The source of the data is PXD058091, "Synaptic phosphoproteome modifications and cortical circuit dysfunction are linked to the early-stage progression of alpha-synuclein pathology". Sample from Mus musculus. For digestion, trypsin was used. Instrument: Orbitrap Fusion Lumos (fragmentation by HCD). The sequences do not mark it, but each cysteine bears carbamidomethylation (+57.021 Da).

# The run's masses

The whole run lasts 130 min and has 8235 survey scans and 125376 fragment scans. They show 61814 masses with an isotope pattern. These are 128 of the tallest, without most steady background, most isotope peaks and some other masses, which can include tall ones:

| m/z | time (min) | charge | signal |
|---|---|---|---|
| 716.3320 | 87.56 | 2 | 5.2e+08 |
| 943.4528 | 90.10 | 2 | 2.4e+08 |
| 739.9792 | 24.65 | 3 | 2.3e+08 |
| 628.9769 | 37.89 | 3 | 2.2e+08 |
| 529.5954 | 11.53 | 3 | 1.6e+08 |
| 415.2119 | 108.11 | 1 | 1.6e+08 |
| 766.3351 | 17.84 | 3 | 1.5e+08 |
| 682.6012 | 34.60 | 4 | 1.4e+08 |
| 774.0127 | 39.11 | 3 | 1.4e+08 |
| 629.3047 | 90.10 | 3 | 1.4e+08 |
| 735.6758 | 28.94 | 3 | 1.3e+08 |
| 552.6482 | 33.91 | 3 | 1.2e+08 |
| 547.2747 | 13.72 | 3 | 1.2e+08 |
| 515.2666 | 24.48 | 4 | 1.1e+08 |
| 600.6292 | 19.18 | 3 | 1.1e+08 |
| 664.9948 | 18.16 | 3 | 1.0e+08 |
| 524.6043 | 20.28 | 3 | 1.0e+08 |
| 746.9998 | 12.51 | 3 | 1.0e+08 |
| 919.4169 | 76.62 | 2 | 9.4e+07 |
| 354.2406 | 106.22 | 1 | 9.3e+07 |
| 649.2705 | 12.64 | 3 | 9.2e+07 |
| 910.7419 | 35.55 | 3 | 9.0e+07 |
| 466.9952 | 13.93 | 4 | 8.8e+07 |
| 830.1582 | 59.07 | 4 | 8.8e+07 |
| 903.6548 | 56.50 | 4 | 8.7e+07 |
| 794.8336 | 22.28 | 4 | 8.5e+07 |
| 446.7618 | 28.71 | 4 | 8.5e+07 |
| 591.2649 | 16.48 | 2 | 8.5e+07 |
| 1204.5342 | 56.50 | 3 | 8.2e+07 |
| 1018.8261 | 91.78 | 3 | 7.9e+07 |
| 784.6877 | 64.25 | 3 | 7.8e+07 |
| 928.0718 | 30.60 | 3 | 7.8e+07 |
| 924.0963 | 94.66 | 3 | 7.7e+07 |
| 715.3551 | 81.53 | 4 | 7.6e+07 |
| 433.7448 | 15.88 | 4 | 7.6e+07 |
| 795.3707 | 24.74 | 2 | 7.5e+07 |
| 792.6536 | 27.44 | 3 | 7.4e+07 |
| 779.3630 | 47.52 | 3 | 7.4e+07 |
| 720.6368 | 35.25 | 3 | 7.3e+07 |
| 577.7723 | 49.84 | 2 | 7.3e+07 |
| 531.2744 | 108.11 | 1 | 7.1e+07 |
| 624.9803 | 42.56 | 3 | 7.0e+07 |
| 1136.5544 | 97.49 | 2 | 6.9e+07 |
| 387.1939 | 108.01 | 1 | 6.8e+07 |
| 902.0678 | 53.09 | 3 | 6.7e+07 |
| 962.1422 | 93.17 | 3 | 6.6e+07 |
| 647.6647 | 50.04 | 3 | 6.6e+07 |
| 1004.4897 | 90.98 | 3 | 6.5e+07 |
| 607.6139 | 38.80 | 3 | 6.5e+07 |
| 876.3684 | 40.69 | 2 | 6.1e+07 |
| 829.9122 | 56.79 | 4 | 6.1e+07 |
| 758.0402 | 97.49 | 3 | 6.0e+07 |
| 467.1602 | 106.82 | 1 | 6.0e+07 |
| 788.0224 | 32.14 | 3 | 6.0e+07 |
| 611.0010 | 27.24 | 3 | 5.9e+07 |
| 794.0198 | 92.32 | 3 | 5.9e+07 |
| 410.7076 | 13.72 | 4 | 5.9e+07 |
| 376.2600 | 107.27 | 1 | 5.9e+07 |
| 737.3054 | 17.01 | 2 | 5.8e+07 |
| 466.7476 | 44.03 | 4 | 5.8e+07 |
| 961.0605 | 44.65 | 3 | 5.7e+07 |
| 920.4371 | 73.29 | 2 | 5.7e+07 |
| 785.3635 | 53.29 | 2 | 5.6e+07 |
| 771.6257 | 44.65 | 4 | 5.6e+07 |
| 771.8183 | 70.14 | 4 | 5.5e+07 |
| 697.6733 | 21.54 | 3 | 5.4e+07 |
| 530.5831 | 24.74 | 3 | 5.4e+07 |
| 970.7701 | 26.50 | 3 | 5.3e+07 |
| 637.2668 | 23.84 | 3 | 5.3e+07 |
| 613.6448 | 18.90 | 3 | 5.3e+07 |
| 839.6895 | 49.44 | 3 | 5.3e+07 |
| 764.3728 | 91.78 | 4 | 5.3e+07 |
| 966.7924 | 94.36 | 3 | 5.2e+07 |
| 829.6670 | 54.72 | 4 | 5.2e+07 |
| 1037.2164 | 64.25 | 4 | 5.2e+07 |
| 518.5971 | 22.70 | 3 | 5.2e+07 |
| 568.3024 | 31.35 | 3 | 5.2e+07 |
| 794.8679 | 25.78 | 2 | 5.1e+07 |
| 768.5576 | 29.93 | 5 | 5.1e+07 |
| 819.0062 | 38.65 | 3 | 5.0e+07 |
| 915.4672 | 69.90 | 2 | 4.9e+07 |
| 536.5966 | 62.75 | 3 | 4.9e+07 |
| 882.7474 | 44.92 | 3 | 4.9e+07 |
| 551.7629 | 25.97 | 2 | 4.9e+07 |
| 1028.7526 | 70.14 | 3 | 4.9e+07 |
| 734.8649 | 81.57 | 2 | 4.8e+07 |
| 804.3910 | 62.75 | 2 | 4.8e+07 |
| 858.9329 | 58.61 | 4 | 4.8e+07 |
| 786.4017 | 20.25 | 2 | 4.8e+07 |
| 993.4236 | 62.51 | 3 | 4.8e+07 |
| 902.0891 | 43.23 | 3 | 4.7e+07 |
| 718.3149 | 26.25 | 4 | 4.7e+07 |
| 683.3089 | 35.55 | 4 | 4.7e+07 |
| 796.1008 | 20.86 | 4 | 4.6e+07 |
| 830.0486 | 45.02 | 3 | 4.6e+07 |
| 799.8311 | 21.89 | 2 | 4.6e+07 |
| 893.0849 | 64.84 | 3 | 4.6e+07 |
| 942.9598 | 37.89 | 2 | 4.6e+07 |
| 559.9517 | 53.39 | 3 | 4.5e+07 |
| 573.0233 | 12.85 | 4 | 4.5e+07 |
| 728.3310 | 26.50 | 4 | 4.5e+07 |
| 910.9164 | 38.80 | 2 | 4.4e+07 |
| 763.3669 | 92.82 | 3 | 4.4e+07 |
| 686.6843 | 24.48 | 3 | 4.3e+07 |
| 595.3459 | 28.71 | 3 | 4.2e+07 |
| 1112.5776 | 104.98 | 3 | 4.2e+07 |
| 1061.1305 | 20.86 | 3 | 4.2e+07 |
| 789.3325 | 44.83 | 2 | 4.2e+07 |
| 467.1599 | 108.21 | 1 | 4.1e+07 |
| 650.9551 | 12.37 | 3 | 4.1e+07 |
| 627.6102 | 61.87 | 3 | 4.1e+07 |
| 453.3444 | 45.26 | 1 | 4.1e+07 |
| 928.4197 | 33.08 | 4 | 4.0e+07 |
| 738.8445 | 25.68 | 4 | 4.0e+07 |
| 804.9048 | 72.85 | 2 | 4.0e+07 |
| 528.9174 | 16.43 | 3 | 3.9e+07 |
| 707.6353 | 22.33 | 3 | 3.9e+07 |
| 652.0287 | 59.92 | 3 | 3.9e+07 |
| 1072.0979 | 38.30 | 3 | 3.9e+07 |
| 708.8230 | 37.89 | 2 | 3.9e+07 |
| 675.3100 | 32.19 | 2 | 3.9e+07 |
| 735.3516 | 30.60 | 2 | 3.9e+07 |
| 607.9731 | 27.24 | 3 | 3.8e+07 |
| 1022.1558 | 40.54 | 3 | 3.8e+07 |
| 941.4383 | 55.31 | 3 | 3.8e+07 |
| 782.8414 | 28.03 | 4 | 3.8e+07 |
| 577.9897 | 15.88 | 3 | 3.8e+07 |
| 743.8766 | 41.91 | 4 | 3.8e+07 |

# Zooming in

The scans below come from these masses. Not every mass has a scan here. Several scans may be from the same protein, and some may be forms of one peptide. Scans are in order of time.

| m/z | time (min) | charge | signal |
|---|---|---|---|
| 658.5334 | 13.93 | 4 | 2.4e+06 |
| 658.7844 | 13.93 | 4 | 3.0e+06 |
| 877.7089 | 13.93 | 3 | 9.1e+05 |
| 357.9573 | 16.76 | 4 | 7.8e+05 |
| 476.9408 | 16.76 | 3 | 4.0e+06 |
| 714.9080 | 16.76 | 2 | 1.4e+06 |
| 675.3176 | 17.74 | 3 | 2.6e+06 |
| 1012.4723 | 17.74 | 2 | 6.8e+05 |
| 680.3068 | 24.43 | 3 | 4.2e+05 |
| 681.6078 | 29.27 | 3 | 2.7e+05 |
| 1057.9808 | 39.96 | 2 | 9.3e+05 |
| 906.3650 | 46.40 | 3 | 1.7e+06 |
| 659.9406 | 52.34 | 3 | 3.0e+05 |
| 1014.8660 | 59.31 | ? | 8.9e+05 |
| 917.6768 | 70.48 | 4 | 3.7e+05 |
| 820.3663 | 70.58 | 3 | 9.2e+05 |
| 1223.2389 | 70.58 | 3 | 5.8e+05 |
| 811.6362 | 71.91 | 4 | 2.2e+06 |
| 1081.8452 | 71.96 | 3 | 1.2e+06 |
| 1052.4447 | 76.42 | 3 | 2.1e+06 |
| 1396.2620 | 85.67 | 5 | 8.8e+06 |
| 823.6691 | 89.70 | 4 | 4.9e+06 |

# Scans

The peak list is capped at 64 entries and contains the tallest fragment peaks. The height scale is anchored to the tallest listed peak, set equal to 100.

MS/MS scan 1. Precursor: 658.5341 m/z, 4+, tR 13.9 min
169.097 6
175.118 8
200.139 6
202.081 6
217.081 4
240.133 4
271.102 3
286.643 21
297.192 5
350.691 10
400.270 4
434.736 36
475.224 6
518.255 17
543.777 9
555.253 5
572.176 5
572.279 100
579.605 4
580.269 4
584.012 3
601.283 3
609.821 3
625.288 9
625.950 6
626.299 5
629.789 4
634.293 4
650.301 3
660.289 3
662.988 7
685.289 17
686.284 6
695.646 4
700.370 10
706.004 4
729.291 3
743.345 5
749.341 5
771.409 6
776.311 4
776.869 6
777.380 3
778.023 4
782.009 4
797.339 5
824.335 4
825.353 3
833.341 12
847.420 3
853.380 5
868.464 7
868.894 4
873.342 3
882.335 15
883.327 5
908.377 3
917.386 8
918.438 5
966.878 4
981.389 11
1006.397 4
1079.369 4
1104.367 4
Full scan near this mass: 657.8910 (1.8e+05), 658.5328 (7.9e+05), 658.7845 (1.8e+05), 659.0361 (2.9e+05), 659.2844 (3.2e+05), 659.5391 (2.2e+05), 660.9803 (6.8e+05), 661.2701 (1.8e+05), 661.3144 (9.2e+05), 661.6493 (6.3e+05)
Top hit: GGSSEELHDS(ph)PRDNSDPAKPGNER
Confidence: 0.95
Alternatives: none close
From: Hepatoma-derived growth factor-related protein 2 (Hdgfl2, Q3UMU9)
Fragment annotation:
m/z 572.279: y5
m/z 434.736: y8(2+)
m/z 286.643: y5(2+)
m/z 685.289: internal PRDNSD
m/z 518.255: y14(3+)
m/z 882.335: b16(2+)
m/z 833.341: b16-98(2+)
m/z 981.389: b10-98
m/z 350.691: y6(2+)
m/z 700.370: y6
m/z 917.386: b18-98(2+)
m/z 175.118: y1
m/z 868.464: y8
m/z 475.224: y4
m/z 200.139: internal AK
m/z 202.081: b3
m/z 169.097: internal PA
m/z 776.869: y14(2+)
m/z 771.409: y7
m/z 297.192: internal PAK
m/z 797.339: b8
m/z 555.253: y5-17
m/z 868.894: y16-98(2+)
m/z 695.646: y18(3+)
m/z 217.081: internal SE
m/z 1079.369: b10
m/z 271.102: b4-18
m/z 660.289: b7
m/z 650.301: y12(2+)

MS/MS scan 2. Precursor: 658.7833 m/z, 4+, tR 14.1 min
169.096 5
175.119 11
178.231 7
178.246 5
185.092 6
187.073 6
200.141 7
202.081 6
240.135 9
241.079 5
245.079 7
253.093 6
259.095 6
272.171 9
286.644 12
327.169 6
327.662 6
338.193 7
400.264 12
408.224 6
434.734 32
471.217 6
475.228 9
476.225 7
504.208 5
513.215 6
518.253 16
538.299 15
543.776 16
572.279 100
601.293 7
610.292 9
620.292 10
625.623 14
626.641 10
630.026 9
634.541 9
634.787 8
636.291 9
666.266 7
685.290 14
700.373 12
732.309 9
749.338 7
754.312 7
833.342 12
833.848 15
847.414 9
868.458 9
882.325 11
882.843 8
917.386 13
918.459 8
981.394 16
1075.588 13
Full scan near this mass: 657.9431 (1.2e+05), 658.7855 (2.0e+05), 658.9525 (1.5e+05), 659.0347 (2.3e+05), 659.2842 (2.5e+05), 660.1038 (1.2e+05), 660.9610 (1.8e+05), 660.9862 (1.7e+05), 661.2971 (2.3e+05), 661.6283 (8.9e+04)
Top hit: GGSSEELHDS(ph)PRDNSDPAKPGNER selected as M+1
Confidence: 0.70
Alternatives: GGSS(ph)EELHDSPRDNSDPAKPGNER selected as M+1 (0.15)
Positional isomers that this scan does not fully resolve.
From: Hepatoma-derived growth factor-related protein 2 (Hdgfl2, Q3UMU9)
Fragment annotation under the best match:
m/z 572.279: y5
m/z 434.734: y8(2+)
m/z 981.394: b10-98
m/z 518.253: y14(3+)
m/z 833.848: b16-98(2+) isotope
m/z 685.290: internal PRDNSD
m/z 917.386: b18-98(2+)
m/z 286.644: y5(2+)
m/z 700.373: y6
m/z 833.342: b16-98(2+)
m/z 175.119: y1
m/z 882.325: b16(2+)
m/z 868.458: y8
m/z 475.228: y4
m/z 732.309: b14-98(2+)
m/z 200.141: internal AK
m/z 253.093: internal HD
m/z 202.081: b3
m/z 169.096: internal PA

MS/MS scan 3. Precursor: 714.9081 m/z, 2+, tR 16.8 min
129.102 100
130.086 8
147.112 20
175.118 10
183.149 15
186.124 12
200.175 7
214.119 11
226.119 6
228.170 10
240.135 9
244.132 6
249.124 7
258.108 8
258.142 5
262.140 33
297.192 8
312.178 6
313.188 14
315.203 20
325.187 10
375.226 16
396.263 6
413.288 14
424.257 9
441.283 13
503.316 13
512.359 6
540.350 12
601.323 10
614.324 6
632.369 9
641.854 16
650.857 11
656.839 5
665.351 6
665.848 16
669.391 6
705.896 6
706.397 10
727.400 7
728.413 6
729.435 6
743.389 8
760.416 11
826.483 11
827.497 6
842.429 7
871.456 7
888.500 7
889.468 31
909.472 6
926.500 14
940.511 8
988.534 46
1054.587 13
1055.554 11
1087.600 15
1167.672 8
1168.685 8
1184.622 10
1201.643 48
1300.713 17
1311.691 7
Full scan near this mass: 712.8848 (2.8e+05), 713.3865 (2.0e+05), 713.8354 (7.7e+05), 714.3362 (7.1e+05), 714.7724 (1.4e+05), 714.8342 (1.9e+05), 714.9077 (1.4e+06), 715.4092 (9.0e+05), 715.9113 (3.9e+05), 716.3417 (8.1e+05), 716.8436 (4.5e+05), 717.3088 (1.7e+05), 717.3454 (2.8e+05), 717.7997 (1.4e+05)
Top hit: KVNVVEQEKIDK
Confidence: 0.99
Alternatives: none close
From: Alpha-enolase (Eno1, P17182)
Fragment annotation:
m/z 129.102: y1-18
m/z 1201.643: y10
m/z 988.534: y8
m/z 262.140: y2
m/z 889.468: y7
m/z 147.112: y1
m/z 1300.713: y11
m/z 375.226: y3
m/z 641.854: b11(2+)
m/z 1087.600: y9
m/z 413.288: a4
m/z 313.188: internal VNV
m/z 926.500: b8
m/z 1054.587: b9
m/z 441.283: b4
m/z 503.316: y4
m/z 186.124: internal VN-28
m/z 540.350: b5
m/z 650.857: y11(2+)
m/z 214.119: internal VN
m/z 760.416: y6
m/z 706.397: parent-17(2+)
m/z 325.187: b3-17
m/z 228.170: b2
m/z 601.323: y10(2+)
m/z 1184.622: y10-17
m/z 632.369: y5
m/z 424.257: b4-17
m/z 1168.685: b10 isotope
m/z 743.389: y6-17
m/z 258.108: internal EQ
m/z 1167.672: b10
m/z 130.086: y1-17
m/z 200.175: a2
m/z 871.456: y7-18
m/z 512.359: a5
m/z 909.472: b8-17
m/z 669.391: b6
m/z 705.896: parent-18(2+)
m/z 244.132: y2-18

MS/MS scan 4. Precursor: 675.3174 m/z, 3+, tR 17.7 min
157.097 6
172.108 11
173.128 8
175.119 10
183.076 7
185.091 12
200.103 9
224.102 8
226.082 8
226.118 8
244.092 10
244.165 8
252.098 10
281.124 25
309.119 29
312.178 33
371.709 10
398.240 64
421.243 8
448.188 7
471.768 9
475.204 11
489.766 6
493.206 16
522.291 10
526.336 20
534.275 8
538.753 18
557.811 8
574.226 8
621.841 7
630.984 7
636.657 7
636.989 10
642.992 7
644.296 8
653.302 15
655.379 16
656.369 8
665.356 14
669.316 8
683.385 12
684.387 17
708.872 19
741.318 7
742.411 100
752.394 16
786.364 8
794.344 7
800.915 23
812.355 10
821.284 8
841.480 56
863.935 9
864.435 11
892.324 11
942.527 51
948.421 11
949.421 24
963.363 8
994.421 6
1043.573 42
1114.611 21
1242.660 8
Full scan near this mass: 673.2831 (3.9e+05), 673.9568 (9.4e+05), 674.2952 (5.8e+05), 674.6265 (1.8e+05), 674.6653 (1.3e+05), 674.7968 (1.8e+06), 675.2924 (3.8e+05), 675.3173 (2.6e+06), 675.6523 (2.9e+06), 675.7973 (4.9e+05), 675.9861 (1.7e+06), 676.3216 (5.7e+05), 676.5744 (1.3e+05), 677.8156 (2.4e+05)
Top hit: QAS(ph)GPSSSGAATTVSEKPGPK
Confidence: 0.99
Alternatives: none close
From: CAP-Gly domain-containing linker protein 2 (Clip2, Q9Z0H8)
Fragment annotation:
m/z 742.411: y7
m/z 398.240: y4
m/z 841.480: y8
m/z 942.527: y9
m/z 1043.573: y10
m/z 800.915: y17(2+)
m/z 1114.611: y11
m/z 526.336: y5
m/z 708.872: y15(2+)
m/z 655.379: y6
m/z 752.394: y16(2+)
m/z 665.356: y14(2+)
m/z 185.091: internal PS
m/z 892.324: b10-18
m/z 864.435: y19-98(2+) isotope
m/z 172.108: a2
m/z 812.355: b10-98
m/z 371.709: y7(2+)
m/z 522.291: y10(2+)
m/z 471.768: y9(2+)
m/z 200.103: b2
m/z 863.935: y19-98(2+)
m/z 669.316: parent-18(3+)
m/z 421.243: y8(2+)
m/z 557.811: y11(2+)
m/z 244.165: y2
m/z 1242.660: y13
m/z 821.284: b9-18
m/z 963.363: b11-18
m/z 741.318: b9-98
m/z 183.076: b2-17
m/z 621.841: y13(2+)
m/z 157.097: internal PS-28

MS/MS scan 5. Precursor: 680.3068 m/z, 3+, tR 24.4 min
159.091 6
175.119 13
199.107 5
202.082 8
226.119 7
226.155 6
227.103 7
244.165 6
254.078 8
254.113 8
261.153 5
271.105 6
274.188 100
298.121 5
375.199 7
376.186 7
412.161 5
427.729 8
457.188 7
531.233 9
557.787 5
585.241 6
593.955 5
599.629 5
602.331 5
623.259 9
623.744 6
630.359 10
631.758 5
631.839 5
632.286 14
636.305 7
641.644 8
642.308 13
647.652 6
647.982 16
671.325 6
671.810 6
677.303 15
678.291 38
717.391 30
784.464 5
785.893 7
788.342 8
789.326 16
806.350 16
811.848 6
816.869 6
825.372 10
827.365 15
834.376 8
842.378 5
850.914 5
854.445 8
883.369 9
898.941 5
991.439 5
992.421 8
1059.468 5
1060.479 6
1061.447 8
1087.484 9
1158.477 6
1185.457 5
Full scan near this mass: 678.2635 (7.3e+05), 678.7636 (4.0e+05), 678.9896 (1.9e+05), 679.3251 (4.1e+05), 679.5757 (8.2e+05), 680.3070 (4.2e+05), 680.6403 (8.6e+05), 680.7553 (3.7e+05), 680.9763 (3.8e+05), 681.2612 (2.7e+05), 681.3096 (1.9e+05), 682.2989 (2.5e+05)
Top hit: SGPESGRSS(ph)PYHSQLDVR
Confidence: 0.60
Alternatives: SGPESGRS(ph)SPYHSQLDVR (0.15); SGPES(ph)GRSSPYHSQLDVR (0.15)
Positional isomers that this scan does not fully resolve.
From: Actin-binding LIM protein 3 (Ablim3, Q69ZX8)
Fragment annotation under the best match:
m/z 274.188: y2
m/z 717.391: y6
m/z 827.365: b9-98
m/z 632.286: y10-18(2+)
m/z 175.119: y1
m/z 630.359: y5
m/z 1087.484: b11-98
m/z 883.369: b16(2+)
m/z 834.376: b16-98(2+)
m/z 854.445: y7
m/z 427.729: y7(2+)
m/z 785.893: y14-98(2+)
m/z 647.652: parent-98(3+)
m/z 1185.457: b11
m/z 557.787: y9(2+)
m/z 898.941: y16-98(2+)

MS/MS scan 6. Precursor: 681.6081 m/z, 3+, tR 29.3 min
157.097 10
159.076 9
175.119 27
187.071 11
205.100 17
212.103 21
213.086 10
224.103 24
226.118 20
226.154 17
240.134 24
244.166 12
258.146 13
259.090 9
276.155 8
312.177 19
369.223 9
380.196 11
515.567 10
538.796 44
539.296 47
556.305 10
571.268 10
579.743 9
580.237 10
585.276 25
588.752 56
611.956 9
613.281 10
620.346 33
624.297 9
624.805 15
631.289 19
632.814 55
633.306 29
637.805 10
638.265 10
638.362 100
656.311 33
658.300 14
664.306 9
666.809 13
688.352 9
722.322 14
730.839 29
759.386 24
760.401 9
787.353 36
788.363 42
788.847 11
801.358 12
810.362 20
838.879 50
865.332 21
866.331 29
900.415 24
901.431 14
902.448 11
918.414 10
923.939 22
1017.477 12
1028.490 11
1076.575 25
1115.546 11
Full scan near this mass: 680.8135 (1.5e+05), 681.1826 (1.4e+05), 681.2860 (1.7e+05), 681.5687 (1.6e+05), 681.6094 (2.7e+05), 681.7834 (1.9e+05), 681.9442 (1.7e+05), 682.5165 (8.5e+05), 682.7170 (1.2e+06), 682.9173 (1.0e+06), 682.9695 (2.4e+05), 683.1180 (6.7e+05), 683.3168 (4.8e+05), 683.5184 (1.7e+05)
Top hit: S(ph)GPSGNSCTSQLMASGEHR
Confidence: 0.25
Alternatives: SGPSGNSCTS(ph)QLMASGEHR (0.25); SGPSGNS(ph)CTSQLMASGEHR (0.15); SGPS(ph)GNSCTSQLMASGEHR (0.15)
Positional isomers that this scan does not fully resolve.
From: Phosphatidylinositol 4-phosphate 5-kinase type-1 alpha (Pip5k1a, P70182), if the peptide is right
Fragment annotation under the best match:
m/z 787.353: y7
m/z 656.311: y6
m/z 175.119: y1
m/z 585.276: y5
m/z 224.103: b3-98
m/z 312.177: y2
m/z 1028.490: y9

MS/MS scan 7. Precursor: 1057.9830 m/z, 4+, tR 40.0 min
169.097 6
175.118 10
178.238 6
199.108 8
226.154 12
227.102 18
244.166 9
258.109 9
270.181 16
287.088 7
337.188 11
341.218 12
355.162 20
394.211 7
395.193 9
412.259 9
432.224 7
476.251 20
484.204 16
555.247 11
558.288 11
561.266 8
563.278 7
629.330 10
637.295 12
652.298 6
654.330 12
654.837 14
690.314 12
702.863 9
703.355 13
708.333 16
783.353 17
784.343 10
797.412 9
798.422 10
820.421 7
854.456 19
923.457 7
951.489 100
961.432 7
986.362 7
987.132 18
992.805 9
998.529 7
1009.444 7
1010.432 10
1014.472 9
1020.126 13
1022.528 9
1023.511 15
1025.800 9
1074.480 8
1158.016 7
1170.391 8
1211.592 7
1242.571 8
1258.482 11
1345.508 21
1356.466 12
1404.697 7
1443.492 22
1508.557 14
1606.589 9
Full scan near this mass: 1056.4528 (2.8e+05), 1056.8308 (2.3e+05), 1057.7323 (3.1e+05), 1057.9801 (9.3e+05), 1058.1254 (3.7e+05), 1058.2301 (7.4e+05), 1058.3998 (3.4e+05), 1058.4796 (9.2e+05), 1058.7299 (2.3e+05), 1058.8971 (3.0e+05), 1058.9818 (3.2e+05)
Top hit: none found

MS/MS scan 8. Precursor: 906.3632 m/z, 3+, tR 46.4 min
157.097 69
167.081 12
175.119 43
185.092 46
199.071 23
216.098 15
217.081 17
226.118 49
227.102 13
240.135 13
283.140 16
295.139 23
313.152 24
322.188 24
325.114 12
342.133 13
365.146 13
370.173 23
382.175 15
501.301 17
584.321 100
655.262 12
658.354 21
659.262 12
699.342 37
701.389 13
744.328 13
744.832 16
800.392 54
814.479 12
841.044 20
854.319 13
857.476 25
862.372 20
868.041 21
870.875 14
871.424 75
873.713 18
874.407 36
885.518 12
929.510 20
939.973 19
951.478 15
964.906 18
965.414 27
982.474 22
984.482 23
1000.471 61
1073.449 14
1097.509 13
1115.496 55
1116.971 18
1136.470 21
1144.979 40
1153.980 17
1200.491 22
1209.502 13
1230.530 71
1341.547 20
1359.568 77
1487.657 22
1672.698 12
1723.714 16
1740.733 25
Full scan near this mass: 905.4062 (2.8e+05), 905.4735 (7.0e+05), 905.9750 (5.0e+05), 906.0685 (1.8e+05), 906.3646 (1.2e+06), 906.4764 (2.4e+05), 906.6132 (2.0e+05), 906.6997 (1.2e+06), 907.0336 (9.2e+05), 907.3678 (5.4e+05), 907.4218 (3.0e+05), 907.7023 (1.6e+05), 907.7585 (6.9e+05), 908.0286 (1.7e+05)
Top hit: SPQGSS(ph)ESTSSDKEDDEATDYVFR
Confidence: 0.40
Alternatives: SPQGSSES(ph)TSSDKEDDEATDYVFR (0.25); SPQGSSESTS(ph)SDKEDDEATDYVFR (0.15); SPQGSSEST(ph)SSDKEDDEATDYVFR (0.10)
Positional isomers that this scan does not fully resolve.
From: Small G protein signaling modulator 1 (Sgsm1, Q8BPQ7)
Fragment annotation under the best match:
m/z 584.321: y4
m/z 1359.568: y11
m/z 871.424: y7
m/z 1230.530: y10
m/z 157.097: a2
m/z 1000.471: y8
m/z 1115.496: y9
m/z 800.392: y6
m/z 226.118: internal PQ
m/z 185.092: b2
m/z 175.119: y1
m/z 699.342: y5
m/z 322.188: y2
m/z 313.152: b3
m/z 370.173: b4
m/z 199.071: internal ES-18
m/z 295.139: b3-18
m/z 982.474: y8-18
m/z 1487.657: y12
m/z 1341.547: y11-18
m/z 873.713: parent-98(3+)
m/z 217.081: internal ES
m/z 1153.980: y21-98(2+)
m/z 283.140: internal PQG
m/z 744.832: y12(2+) isotope
m/z 1097.509: y9-18
m/z 744.328: y12(2+)
m/z 655.262: b7-98
m/z 167.081: b2-18
m/z 1672.698: y14-17

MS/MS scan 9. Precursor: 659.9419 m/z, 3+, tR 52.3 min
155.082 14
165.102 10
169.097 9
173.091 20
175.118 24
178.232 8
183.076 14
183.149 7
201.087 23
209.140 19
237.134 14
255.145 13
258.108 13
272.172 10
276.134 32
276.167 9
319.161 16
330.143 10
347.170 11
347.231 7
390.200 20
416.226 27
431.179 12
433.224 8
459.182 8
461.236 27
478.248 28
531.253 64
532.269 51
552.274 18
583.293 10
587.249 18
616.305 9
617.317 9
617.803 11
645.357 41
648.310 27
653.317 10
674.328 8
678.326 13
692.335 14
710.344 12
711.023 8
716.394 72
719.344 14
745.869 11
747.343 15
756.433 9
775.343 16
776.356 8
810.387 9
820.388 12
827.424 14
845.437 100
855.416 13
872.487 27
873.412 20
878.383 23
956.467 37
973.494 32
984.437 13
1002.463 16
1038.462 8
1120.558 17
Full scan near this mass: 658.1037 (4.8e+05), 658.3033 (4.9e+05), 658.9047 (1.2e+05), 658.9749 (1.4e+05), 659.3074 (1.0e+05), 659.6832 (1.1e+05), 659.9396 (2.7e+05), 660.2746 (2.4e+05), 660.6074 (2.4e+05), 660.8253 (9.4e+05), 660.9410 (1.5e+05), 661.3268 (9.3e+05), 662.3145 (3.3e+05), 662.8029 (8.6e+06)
Top hit: EALHTTGYEMS(ph)FN(deam)GSPR
Confidence: 0.90
Alternatives: none close
From: Actin-binding LIM protein 3 (Ablim3, Q69ZX8)
Fragment annotation:
m/z 531.253: y5
m/z 416.226: y4
m/z 175.118: y1
m/z 201.087: b2
m/z 878.383: y8-98
m/z 173.091: a2
m/z 873.412: b8
m/z 552.274: b5
m/z 1002.463: b9
m/z 747.343: y7-98
m/z 692.335: b7-18
m/z 183.076: b2-18
m/z 984.437: b9-18
m/z 678.326: y6
m/z 855.416: b8-18
m/z 255.145: y2-17
m/z 710.344: b7
m/z 653.317: b6
m/z 272.172: y2
m/z 433.224: b4-18

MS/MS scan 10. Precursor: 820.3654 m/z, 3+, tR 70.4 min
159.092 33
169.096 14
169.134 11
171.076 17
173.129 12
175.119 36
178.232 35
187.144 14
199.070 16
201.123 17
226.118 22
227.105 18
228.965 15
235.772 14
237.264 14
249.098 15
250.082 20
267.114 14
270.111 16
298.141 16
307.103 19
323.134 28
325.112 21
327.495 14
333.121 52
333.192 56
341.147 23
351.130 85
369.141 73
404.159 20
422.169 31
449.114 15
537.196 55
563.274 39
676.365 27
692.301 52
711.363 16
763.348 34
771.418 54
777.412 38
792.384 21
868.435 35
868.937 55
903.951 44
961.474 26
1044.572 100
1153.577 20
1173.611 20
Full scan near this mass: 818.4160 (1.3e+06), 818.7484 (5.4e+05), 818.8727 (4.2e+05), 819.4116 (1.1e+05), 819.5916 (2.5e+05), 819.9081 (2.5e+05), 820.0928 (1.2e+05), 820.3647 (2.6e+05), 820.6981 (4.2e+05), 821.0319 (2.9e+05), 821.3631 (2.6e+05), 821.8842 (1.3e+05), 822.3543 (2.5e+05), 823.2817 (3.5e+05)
Top hit: (pyro)-QSS(ph)TADAPEAQHEPGITITEWK
Confidence: 0.70
Alternatives: (pyro)-QSST(ph)ADAPEAQHEPGITITEWK (0.20); (pyro)-QS(ph)STADAPEAQHEPGITITEWK (0.10)
Positional isomers that this scan does not fully resolve.
From: Phosphorylase b kinase regulatory subunit beta (Phkb, Q7TSH2)
Fragment annotation under the best match:
m/z 1044.572: y9
m/z 369.141: b4-98
m/z 333.192: y2
m/z 868.937: y15(2+) isotope
m/z 692.301: internal PEAQHE
m/z 903.951: y16(2+)
m/z 777.412: y6
m/z 868.435: y15(2+)
m/z 159.092: imm W
m/z 676.365: y5
m/z 961.474: y17(2+)
m/z 1173.611: y10
m/z 171.076: a2
m/z 298.141: internal APE
m/z 199.070: b2

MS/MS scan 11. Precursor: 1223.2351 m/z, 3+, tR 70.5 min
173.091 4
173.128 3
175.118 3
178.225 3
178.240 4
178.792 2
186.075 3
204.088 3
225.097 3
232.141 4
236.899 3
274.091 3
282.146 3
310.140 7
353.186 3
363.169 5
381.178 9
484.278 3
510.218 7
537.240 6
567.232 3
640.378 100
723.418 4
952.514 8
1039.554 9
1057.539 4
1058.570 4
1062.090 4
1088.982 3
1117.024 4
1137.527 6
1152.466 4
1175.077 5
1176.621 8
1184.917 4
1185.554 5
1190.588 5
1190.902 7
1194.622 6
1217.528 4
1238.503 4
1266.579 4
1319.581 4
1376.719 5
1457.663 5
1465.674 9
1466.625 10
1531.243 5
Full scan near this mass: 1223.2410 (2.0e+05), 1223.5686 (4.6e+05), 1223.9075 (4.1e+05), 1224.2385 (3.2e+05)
Top hit: (pyro)-QPTAEGSGSDTHSVESLTAQNLSLHSGTAT(ph)PPLTGR
Confidence: 0.75
Alternatives: (pyro)-QPTAEGSGSDTHSVESLTAQNLSLHSGT(ph)ATPPLTGR (0.10)
Positional isomers that this scan does not fully resolve.
From: CAP-Gly domain-containing linker protein 2 (Clip2, Q9Z0H8)
Fragment annotation under the best match:
m/z 640.378: y6
m/z 1466.625: b15
m/z 381.178: b4
m/z 1039.554: y11-98
m/z 1465.674: b30-98(2+)
m/z 952.514: y10-98
m/z 1176.621: y12-98
m/z 510.218: b5
m/z 310.140: b3
m/z 1137.527: y11
m/z 1457.663: y14-17
m/z 363.169: b4-18
m/z 1376.719: y14-98
m/z 1190.588: parent-98(3+)
m/z 1238.503: b13
m/z 723.418: y7-98
m/z 232.141: y2
m/z 173.091: internal TA
m/z 282.146: a3
m/z 1088.982: b22-17(2+)
m/z 175.118: y1
m/z 567.232: b6
m/z 225.097: internal HS

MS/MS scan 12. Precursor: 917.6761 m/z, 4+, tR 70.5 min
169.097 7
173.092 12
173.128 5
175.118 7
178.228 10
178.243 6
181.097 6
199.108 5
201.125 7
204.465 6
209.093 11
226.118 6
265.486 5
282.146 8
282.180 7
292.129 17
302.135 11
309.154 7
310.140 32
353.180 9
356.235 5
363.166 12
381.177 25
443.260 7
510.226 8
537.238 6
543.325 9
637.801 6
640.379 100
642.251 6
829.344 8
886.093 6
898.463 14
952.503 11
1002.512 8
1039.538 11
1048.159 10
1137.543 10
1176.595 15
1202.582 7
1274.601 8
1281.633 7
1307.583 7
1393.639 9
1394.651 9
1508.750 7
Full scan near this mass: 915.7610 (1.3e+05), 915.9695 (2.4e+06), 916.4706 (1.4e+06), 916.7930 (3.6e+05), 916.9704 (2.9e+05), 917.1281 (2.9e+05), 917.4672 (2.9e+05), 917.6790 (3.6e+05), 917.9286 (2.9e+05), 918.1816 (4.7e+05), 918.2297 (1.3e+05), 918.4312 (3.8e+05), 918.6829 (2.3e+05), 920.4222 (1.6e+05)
Top hit: (pyro)-QPTAEGSGSDTHSVESLTAQNLSLHSGTAT(ph)PPLTGR
Confidence: 0.50
Alternatives: (pyro)-QPTAEGSGSDTHSVESLTAQNLSLHS(ph)GTATPPLTGR (0.20); (pyro)-QPTAEGSGSDTHSVESLTAQNLSLHSGT(ph)ATPPLTGR (0.15)
Positional isomers that this scan does not fully resolve.
From: CAP-Gly domain-containing linker protein 2 (Clip2, Q9Z0H8)
Fragment annotation under the best match:
m/z 640.379: y6
m/z 310.140: b3
m/z 381.177: b4
m/z 292.129: b3-18
m/z 1176.595: y12-98
m/z 173.092: internal TA
m/z 363.166: b4-18
m/z 1039.538: y11-98
m/z 209.093: b2
m/z 302.135: internal TAE
m/z 1137.543: y11
m/z 543.325: y5
m/z 353.180: a4
m/z 1274.601: y12
m/z 510.226: b5
m/z 282.146: a3
m/z 175.118: y1
m/z 201.125: internal SL
m/z 637.801: y12(2+)
m/z 181.097: a2
m/z 199.108: internal PT
m/z 173.128: internal SL-28

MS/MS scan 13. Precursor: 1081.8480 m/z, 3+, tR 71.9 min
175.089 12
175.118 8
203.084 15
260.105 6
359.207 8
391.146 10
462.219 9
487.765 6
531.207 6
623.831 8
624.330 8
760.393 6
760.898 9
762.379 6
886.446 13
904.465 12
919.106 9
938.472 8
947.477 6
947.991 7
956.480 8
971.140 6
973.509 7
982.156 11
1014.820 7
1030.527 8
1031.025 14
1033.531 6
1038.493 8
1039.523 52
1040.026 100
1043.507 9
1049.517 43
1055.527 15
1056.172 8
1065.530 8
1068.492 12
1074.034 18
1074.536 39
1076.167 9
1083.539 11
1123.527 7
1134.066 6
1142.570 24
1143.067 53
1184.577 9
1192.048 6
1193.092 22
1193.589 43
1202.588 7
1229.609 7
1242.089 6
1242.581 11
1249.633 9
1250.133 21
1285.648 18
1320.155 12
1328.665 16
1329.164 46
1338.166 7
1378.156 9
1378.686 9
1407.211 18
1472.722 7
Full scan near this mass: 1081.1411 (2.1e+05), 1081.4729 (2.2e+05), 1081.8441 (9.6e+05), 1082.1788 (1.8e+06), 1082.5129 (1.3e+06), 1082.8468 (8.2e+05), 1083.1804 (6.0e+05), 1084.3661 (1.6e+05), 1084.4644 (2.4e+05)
Top hit: MAMGVSALTHS(ph)PSSSSISSVSSVASSVGGRPSR
Confidence: 0.85
Alternatives: none close
From: CAP-Gly domain-containing linker protein 2 (Clip2, Q9Z0H8)
Fragment annotation:
m/z 1040.026: y22(2+) isotope
m/z 1039.523: y22(2+)
m/z 1193.589: y25-98(2+) isotope
m/z 1074.536: y23-98(2+) isotope
m/z 1142.570: y12-17
m/z 1193.092: y25-98(2+)
m/z 1250.133: y26-98(2+) isotope
m/z 1074.034: y23-98(2+)
m/z 1328.665: y14-17
m/z 203.084: b2
m/z 1031.025: y22-17(2+)
m/z 1068.492: b11-98
m/z 175.089: a2
m/z 1242.581: y25(2+) isotope
m/z 391.146: b4
m/z 1076.167: parent-17(3+)
m/z 1249.633: y26-98(2+)
m/z 760.898: y16(2+) isotope
m/z 624.330: y13(2+) isotope
m/z 175.118: y1
m/z 623.831: y13(2+)
m/z 956.480: y10-17
m/z 359.207: y3
m/z 1030.527: y22-18(2+)
m/z 938.472: y20-18(2+)
m/z 1229.609: y13-17
m/z 973.509: y10
m/z 1242.089: y25(2+)
m/z 947.477: y20(2+)
m/z 760.393: y16(2+)
m/z 260.105: internal AMG

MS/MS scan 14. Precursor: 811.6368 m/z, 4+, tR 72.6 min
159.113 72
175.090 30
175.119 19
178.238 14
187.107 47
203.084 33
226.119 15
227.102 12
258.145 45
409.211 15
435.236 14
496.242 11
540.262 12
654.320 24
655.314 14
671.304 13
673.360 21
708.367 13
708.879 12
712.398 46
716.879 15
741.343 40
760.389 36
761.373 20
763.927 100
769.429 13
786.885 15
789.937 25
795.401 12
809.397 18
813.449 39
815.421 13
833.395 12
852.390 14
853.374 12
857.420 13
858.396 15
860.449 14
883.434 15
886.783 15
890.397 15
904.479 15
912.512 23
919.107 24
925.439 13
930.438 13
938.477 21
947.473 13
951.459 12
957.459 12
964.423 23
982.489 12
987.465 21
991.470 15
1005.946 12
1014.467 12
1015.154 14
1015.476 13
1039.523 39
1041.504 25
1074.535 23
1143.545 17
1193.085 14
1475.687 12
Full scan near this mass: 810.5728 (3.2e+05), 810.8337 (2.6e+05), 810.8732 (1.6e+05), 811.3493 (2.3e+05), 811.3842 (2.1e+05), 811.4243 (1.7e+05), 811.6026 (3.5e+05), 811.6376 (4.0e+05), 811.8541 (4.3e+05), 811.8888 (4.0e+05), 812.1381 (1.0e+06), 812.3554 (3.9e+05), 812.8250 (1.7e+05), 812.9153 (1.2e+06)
Same neutral mass as scan 13, at another charge. The peaks in common include scan 13's b2, y1, y16(2+), y20(2+) and y22(2+).
Top hit: MAMGVSALTHS(ph)PSSSSISSVSSVASSVGGRPSR
Confidence: 0.65
Alternatives: MAMGVSALT(ph)HSPSSSSISSVSSVASSVGGRPSR (0.10); MAMGVS(ph)ALTHSPSSSSISSVSSVASSVGGRPSR (0.10)
Positional isomers that this scan does not fully resolve.
From: CAP-Gly domain-containing linker protein 2 (Clip2, Q9Z0H8)
Fragment annotation under the best match:
m/z 258.145: internal VSA
m/z 1039.523: y22(2+)
m/z 760.389: y16(2+)
m/z 203.084: b2
m/z 175.090: a2
m/z 673.360: y14(2+)
m/z 938.477: y20-18(2+)
m/z 761.373: b8
m/z 175.119: y1
m/z 716.879: y15(2+)
m/z 860.449: y18(2+)
m/z 1193.085: y25-98(2+)
m/z 947.473: y20(2+)
m/z 708.367: y15-17(2+)
m/z 1014.467: y31(3+)
m/z 982.489: y21-17(2+)

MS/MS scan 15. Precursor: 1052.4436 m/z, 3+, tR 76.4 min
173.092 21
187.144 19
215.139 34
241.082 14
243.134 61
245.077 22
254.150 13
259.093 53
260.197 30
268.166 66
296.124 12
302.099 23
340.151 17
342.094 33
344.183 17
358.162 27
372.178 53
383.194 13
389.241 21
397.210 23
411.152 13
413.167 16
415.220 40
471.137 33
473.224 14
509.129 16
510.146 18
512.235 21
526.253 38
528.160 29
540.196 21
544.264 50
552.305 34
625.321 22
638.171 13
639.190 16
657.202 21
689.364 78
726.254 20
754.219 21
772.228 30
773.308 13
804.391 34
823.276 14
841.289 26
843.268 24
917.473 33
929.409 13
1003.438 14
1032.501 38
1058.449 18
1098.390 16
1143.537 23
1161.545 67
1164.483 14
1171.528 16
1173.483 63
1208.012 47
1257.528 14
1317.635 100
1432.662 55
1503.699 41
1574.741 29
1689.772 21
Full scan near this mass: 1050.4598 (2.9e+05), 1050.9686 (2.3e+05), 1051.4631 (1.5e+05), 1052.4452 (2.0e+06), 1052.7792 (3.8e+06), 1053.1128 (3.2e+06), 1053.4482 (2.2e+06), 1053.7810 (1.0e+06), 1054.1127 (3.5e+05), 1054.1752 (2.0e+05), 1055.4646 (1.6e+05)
Top hit: ATIEEVPS(ph)EDEGEDAADGVEDLDHYELK
Confidence: 0.99
Alternatives: none close
From: Expressed sequence AA414768 (AA414768, A0ABJ3HP67)
Fragment annotation:
m/z 1317.635: y11
m/z 689.364: y5
m/z 1161.545: y9
m/z 268.166: b3-18
m/z 243.134: internal IE
m/z 1432.662: y12
m/z 259.093: internal EE
m/z 372.178: internal IEE
m/z 544.264: b5
m/z 1208.012: y22-98(2+)
m/z 1503.699: y13
m/z 415.220: b4
m/z 526.253: b5-18
m/z 1032.501: y8
m/z 215.139: internal TI
m/z 552.305: y4
m/z 804.391: y6
m/z 917.473: y7
m/z 260.197: y2
m/z 1574.741: y14
m/z 358.162: internal EEV
m/z 302.099: internal DEG
m/z 1143.537: y9-18
m/z 397.210: b4-18
m/z 245.077: internal ED
m/z 625.321: b6-18
m/z 389.241: y3
m/z 1689.772: y15
m/z 173.092: b2
m/z 187.144: internal TI-28
m/z 340.151: internal EEV-18
m/z 344.183: internal TIE
m/z 509.129: internal PS(ph)ED
m/z 473.224: internal TIEE
m/z 241.082: internal EE-18
m/z 929.409: y17-18(2+)
m/z 638.171: internal PS(ph)EDE

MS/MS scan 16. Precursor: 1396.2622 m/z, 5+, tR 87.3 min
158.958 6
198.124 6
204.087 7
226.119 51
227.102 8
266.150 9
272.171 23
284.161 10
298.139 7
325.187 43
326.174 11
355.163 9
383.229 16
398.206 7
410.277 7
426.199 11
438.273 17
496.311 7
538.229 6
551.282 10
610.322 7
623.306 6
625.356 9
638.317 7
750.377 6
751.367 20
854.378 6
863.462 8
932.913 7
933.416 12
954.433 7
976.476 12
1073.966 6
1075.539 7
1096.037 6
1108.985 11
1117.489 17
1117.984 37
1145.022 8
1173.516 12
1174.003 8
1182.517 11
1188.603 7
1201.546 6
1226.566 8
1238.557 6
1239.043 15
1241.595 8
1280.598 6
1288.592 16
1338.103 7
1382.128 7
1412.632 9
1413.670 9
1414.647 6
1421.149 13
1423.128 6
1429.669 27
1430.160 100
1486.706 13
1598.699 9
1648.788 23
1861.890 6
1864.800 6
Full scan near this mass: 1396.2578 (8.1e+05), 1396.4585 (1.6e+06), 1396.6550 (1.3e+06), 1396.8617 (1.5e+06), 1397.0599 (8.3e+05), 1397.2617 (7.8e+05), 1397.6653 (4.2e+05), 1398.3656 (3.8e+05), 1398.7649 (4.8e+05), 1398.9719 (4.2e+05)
Top hit: unassigned

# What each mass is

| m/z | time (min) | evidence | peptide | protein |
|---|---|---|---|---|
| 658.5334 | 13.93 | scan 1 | GGSSEELHDS(ph)PRDNSDPAKPGNER | Hdgfl2 |
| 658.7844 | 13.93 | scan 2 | GGSSEELHDS(ph)PRDNSDPAKPGNER selected as M+1 (site uncertain) | Hdgfl2 |
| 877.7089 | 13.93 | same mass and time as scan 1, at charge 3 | GGSSEELHDS(ph)PRDNSDPAKPGNER | Hdgfl2 |
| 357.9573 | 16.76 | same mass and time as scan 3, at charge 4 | KVNVVEQEKIDK | Eno1 |
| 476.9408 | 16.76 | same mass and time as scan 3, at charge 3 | KVNVVEQEKIDK | Eno1 |
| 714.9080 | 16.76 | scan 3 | KVNVVEQEKIDK | Eno1 |
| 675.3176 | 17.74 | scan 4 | QAS(ph)GPSSSGAATTVSEKPGPK | Clip2 |
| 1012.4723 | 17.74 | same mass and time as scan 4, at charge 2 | QAS(ph)GPSSSGAATTVSEKPGPK | Clip2 |
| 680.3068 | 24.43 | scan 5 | SGPESGRSS(ph)PYHSQLDVR (site uncertain) | Ablim3 |
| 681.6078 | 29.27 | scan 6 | S(ph)GPSGNSCTSQLMASGEHR (only a guess) | Pip5k1a, if the peptide is right |
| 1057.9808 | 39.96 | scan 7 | unknown | - |
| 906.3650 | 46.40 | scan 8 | SPQGSS(ph)ESTSSDKEDDEATDYVFR (site uncertain) | Sgsm1 |
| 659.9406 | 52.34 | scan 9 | EALHTTGYEMS(ph)FN(deam)GSPR | Ablim3 |
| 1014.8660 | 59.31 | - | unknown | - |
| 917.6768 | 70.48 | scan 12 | (pyro)-QPTAEGSGSDTHSVESLTAQNLSLHSGTAT(ph)PPLTGR (site uncertain) | Clip2 |
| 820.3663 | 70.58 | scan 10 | (pyro)-QSS(ph)TADAPEAQHEPGITITEWK (site uncertain) | Phkb |
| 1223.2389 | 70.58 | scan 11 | (pyro)-QPTAEGSGSDTHSVESLTAQNLSLHSGTAT(ph)PPLTGR (site uncertain) | Clip2 |
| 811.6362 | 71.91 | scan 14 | MAMGVSALTHS(ph)PSSSSISSVSSVASSVGGRPSR (site uncertain) | Clip2 |
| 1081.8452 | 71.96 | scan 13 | MAMGVSALTHS(ph)PSSSSISSVSSVASSVGGRPSR | Clip2 |
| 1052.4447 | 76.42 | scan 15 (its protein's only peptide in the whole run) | ATIEEVPS(ph)EDEGEDAADGVEDLDHYELK | Expressed sequence AA414768 (A0ABJ3HP67) (rests on one peptide) |
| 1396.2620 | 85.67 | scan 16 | unknown | - |
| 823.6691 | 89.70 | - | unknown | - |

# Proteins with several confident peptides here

- Scans 4, 11, 12, 13 and 14: 3 peptides of CAP-Gly domain-containing linker protein 2 (Clip2, Q9Z0H8). These scans cover residues 48-68, 149-184 and 305-337 of its 1047 residues.
- Scans 5 and 9: 2 peptides of Actin-binding LIM protein 3 (Ablim3, Q69ZX8). These scans cover residues 400-417 and 552-568 of its 682 residues.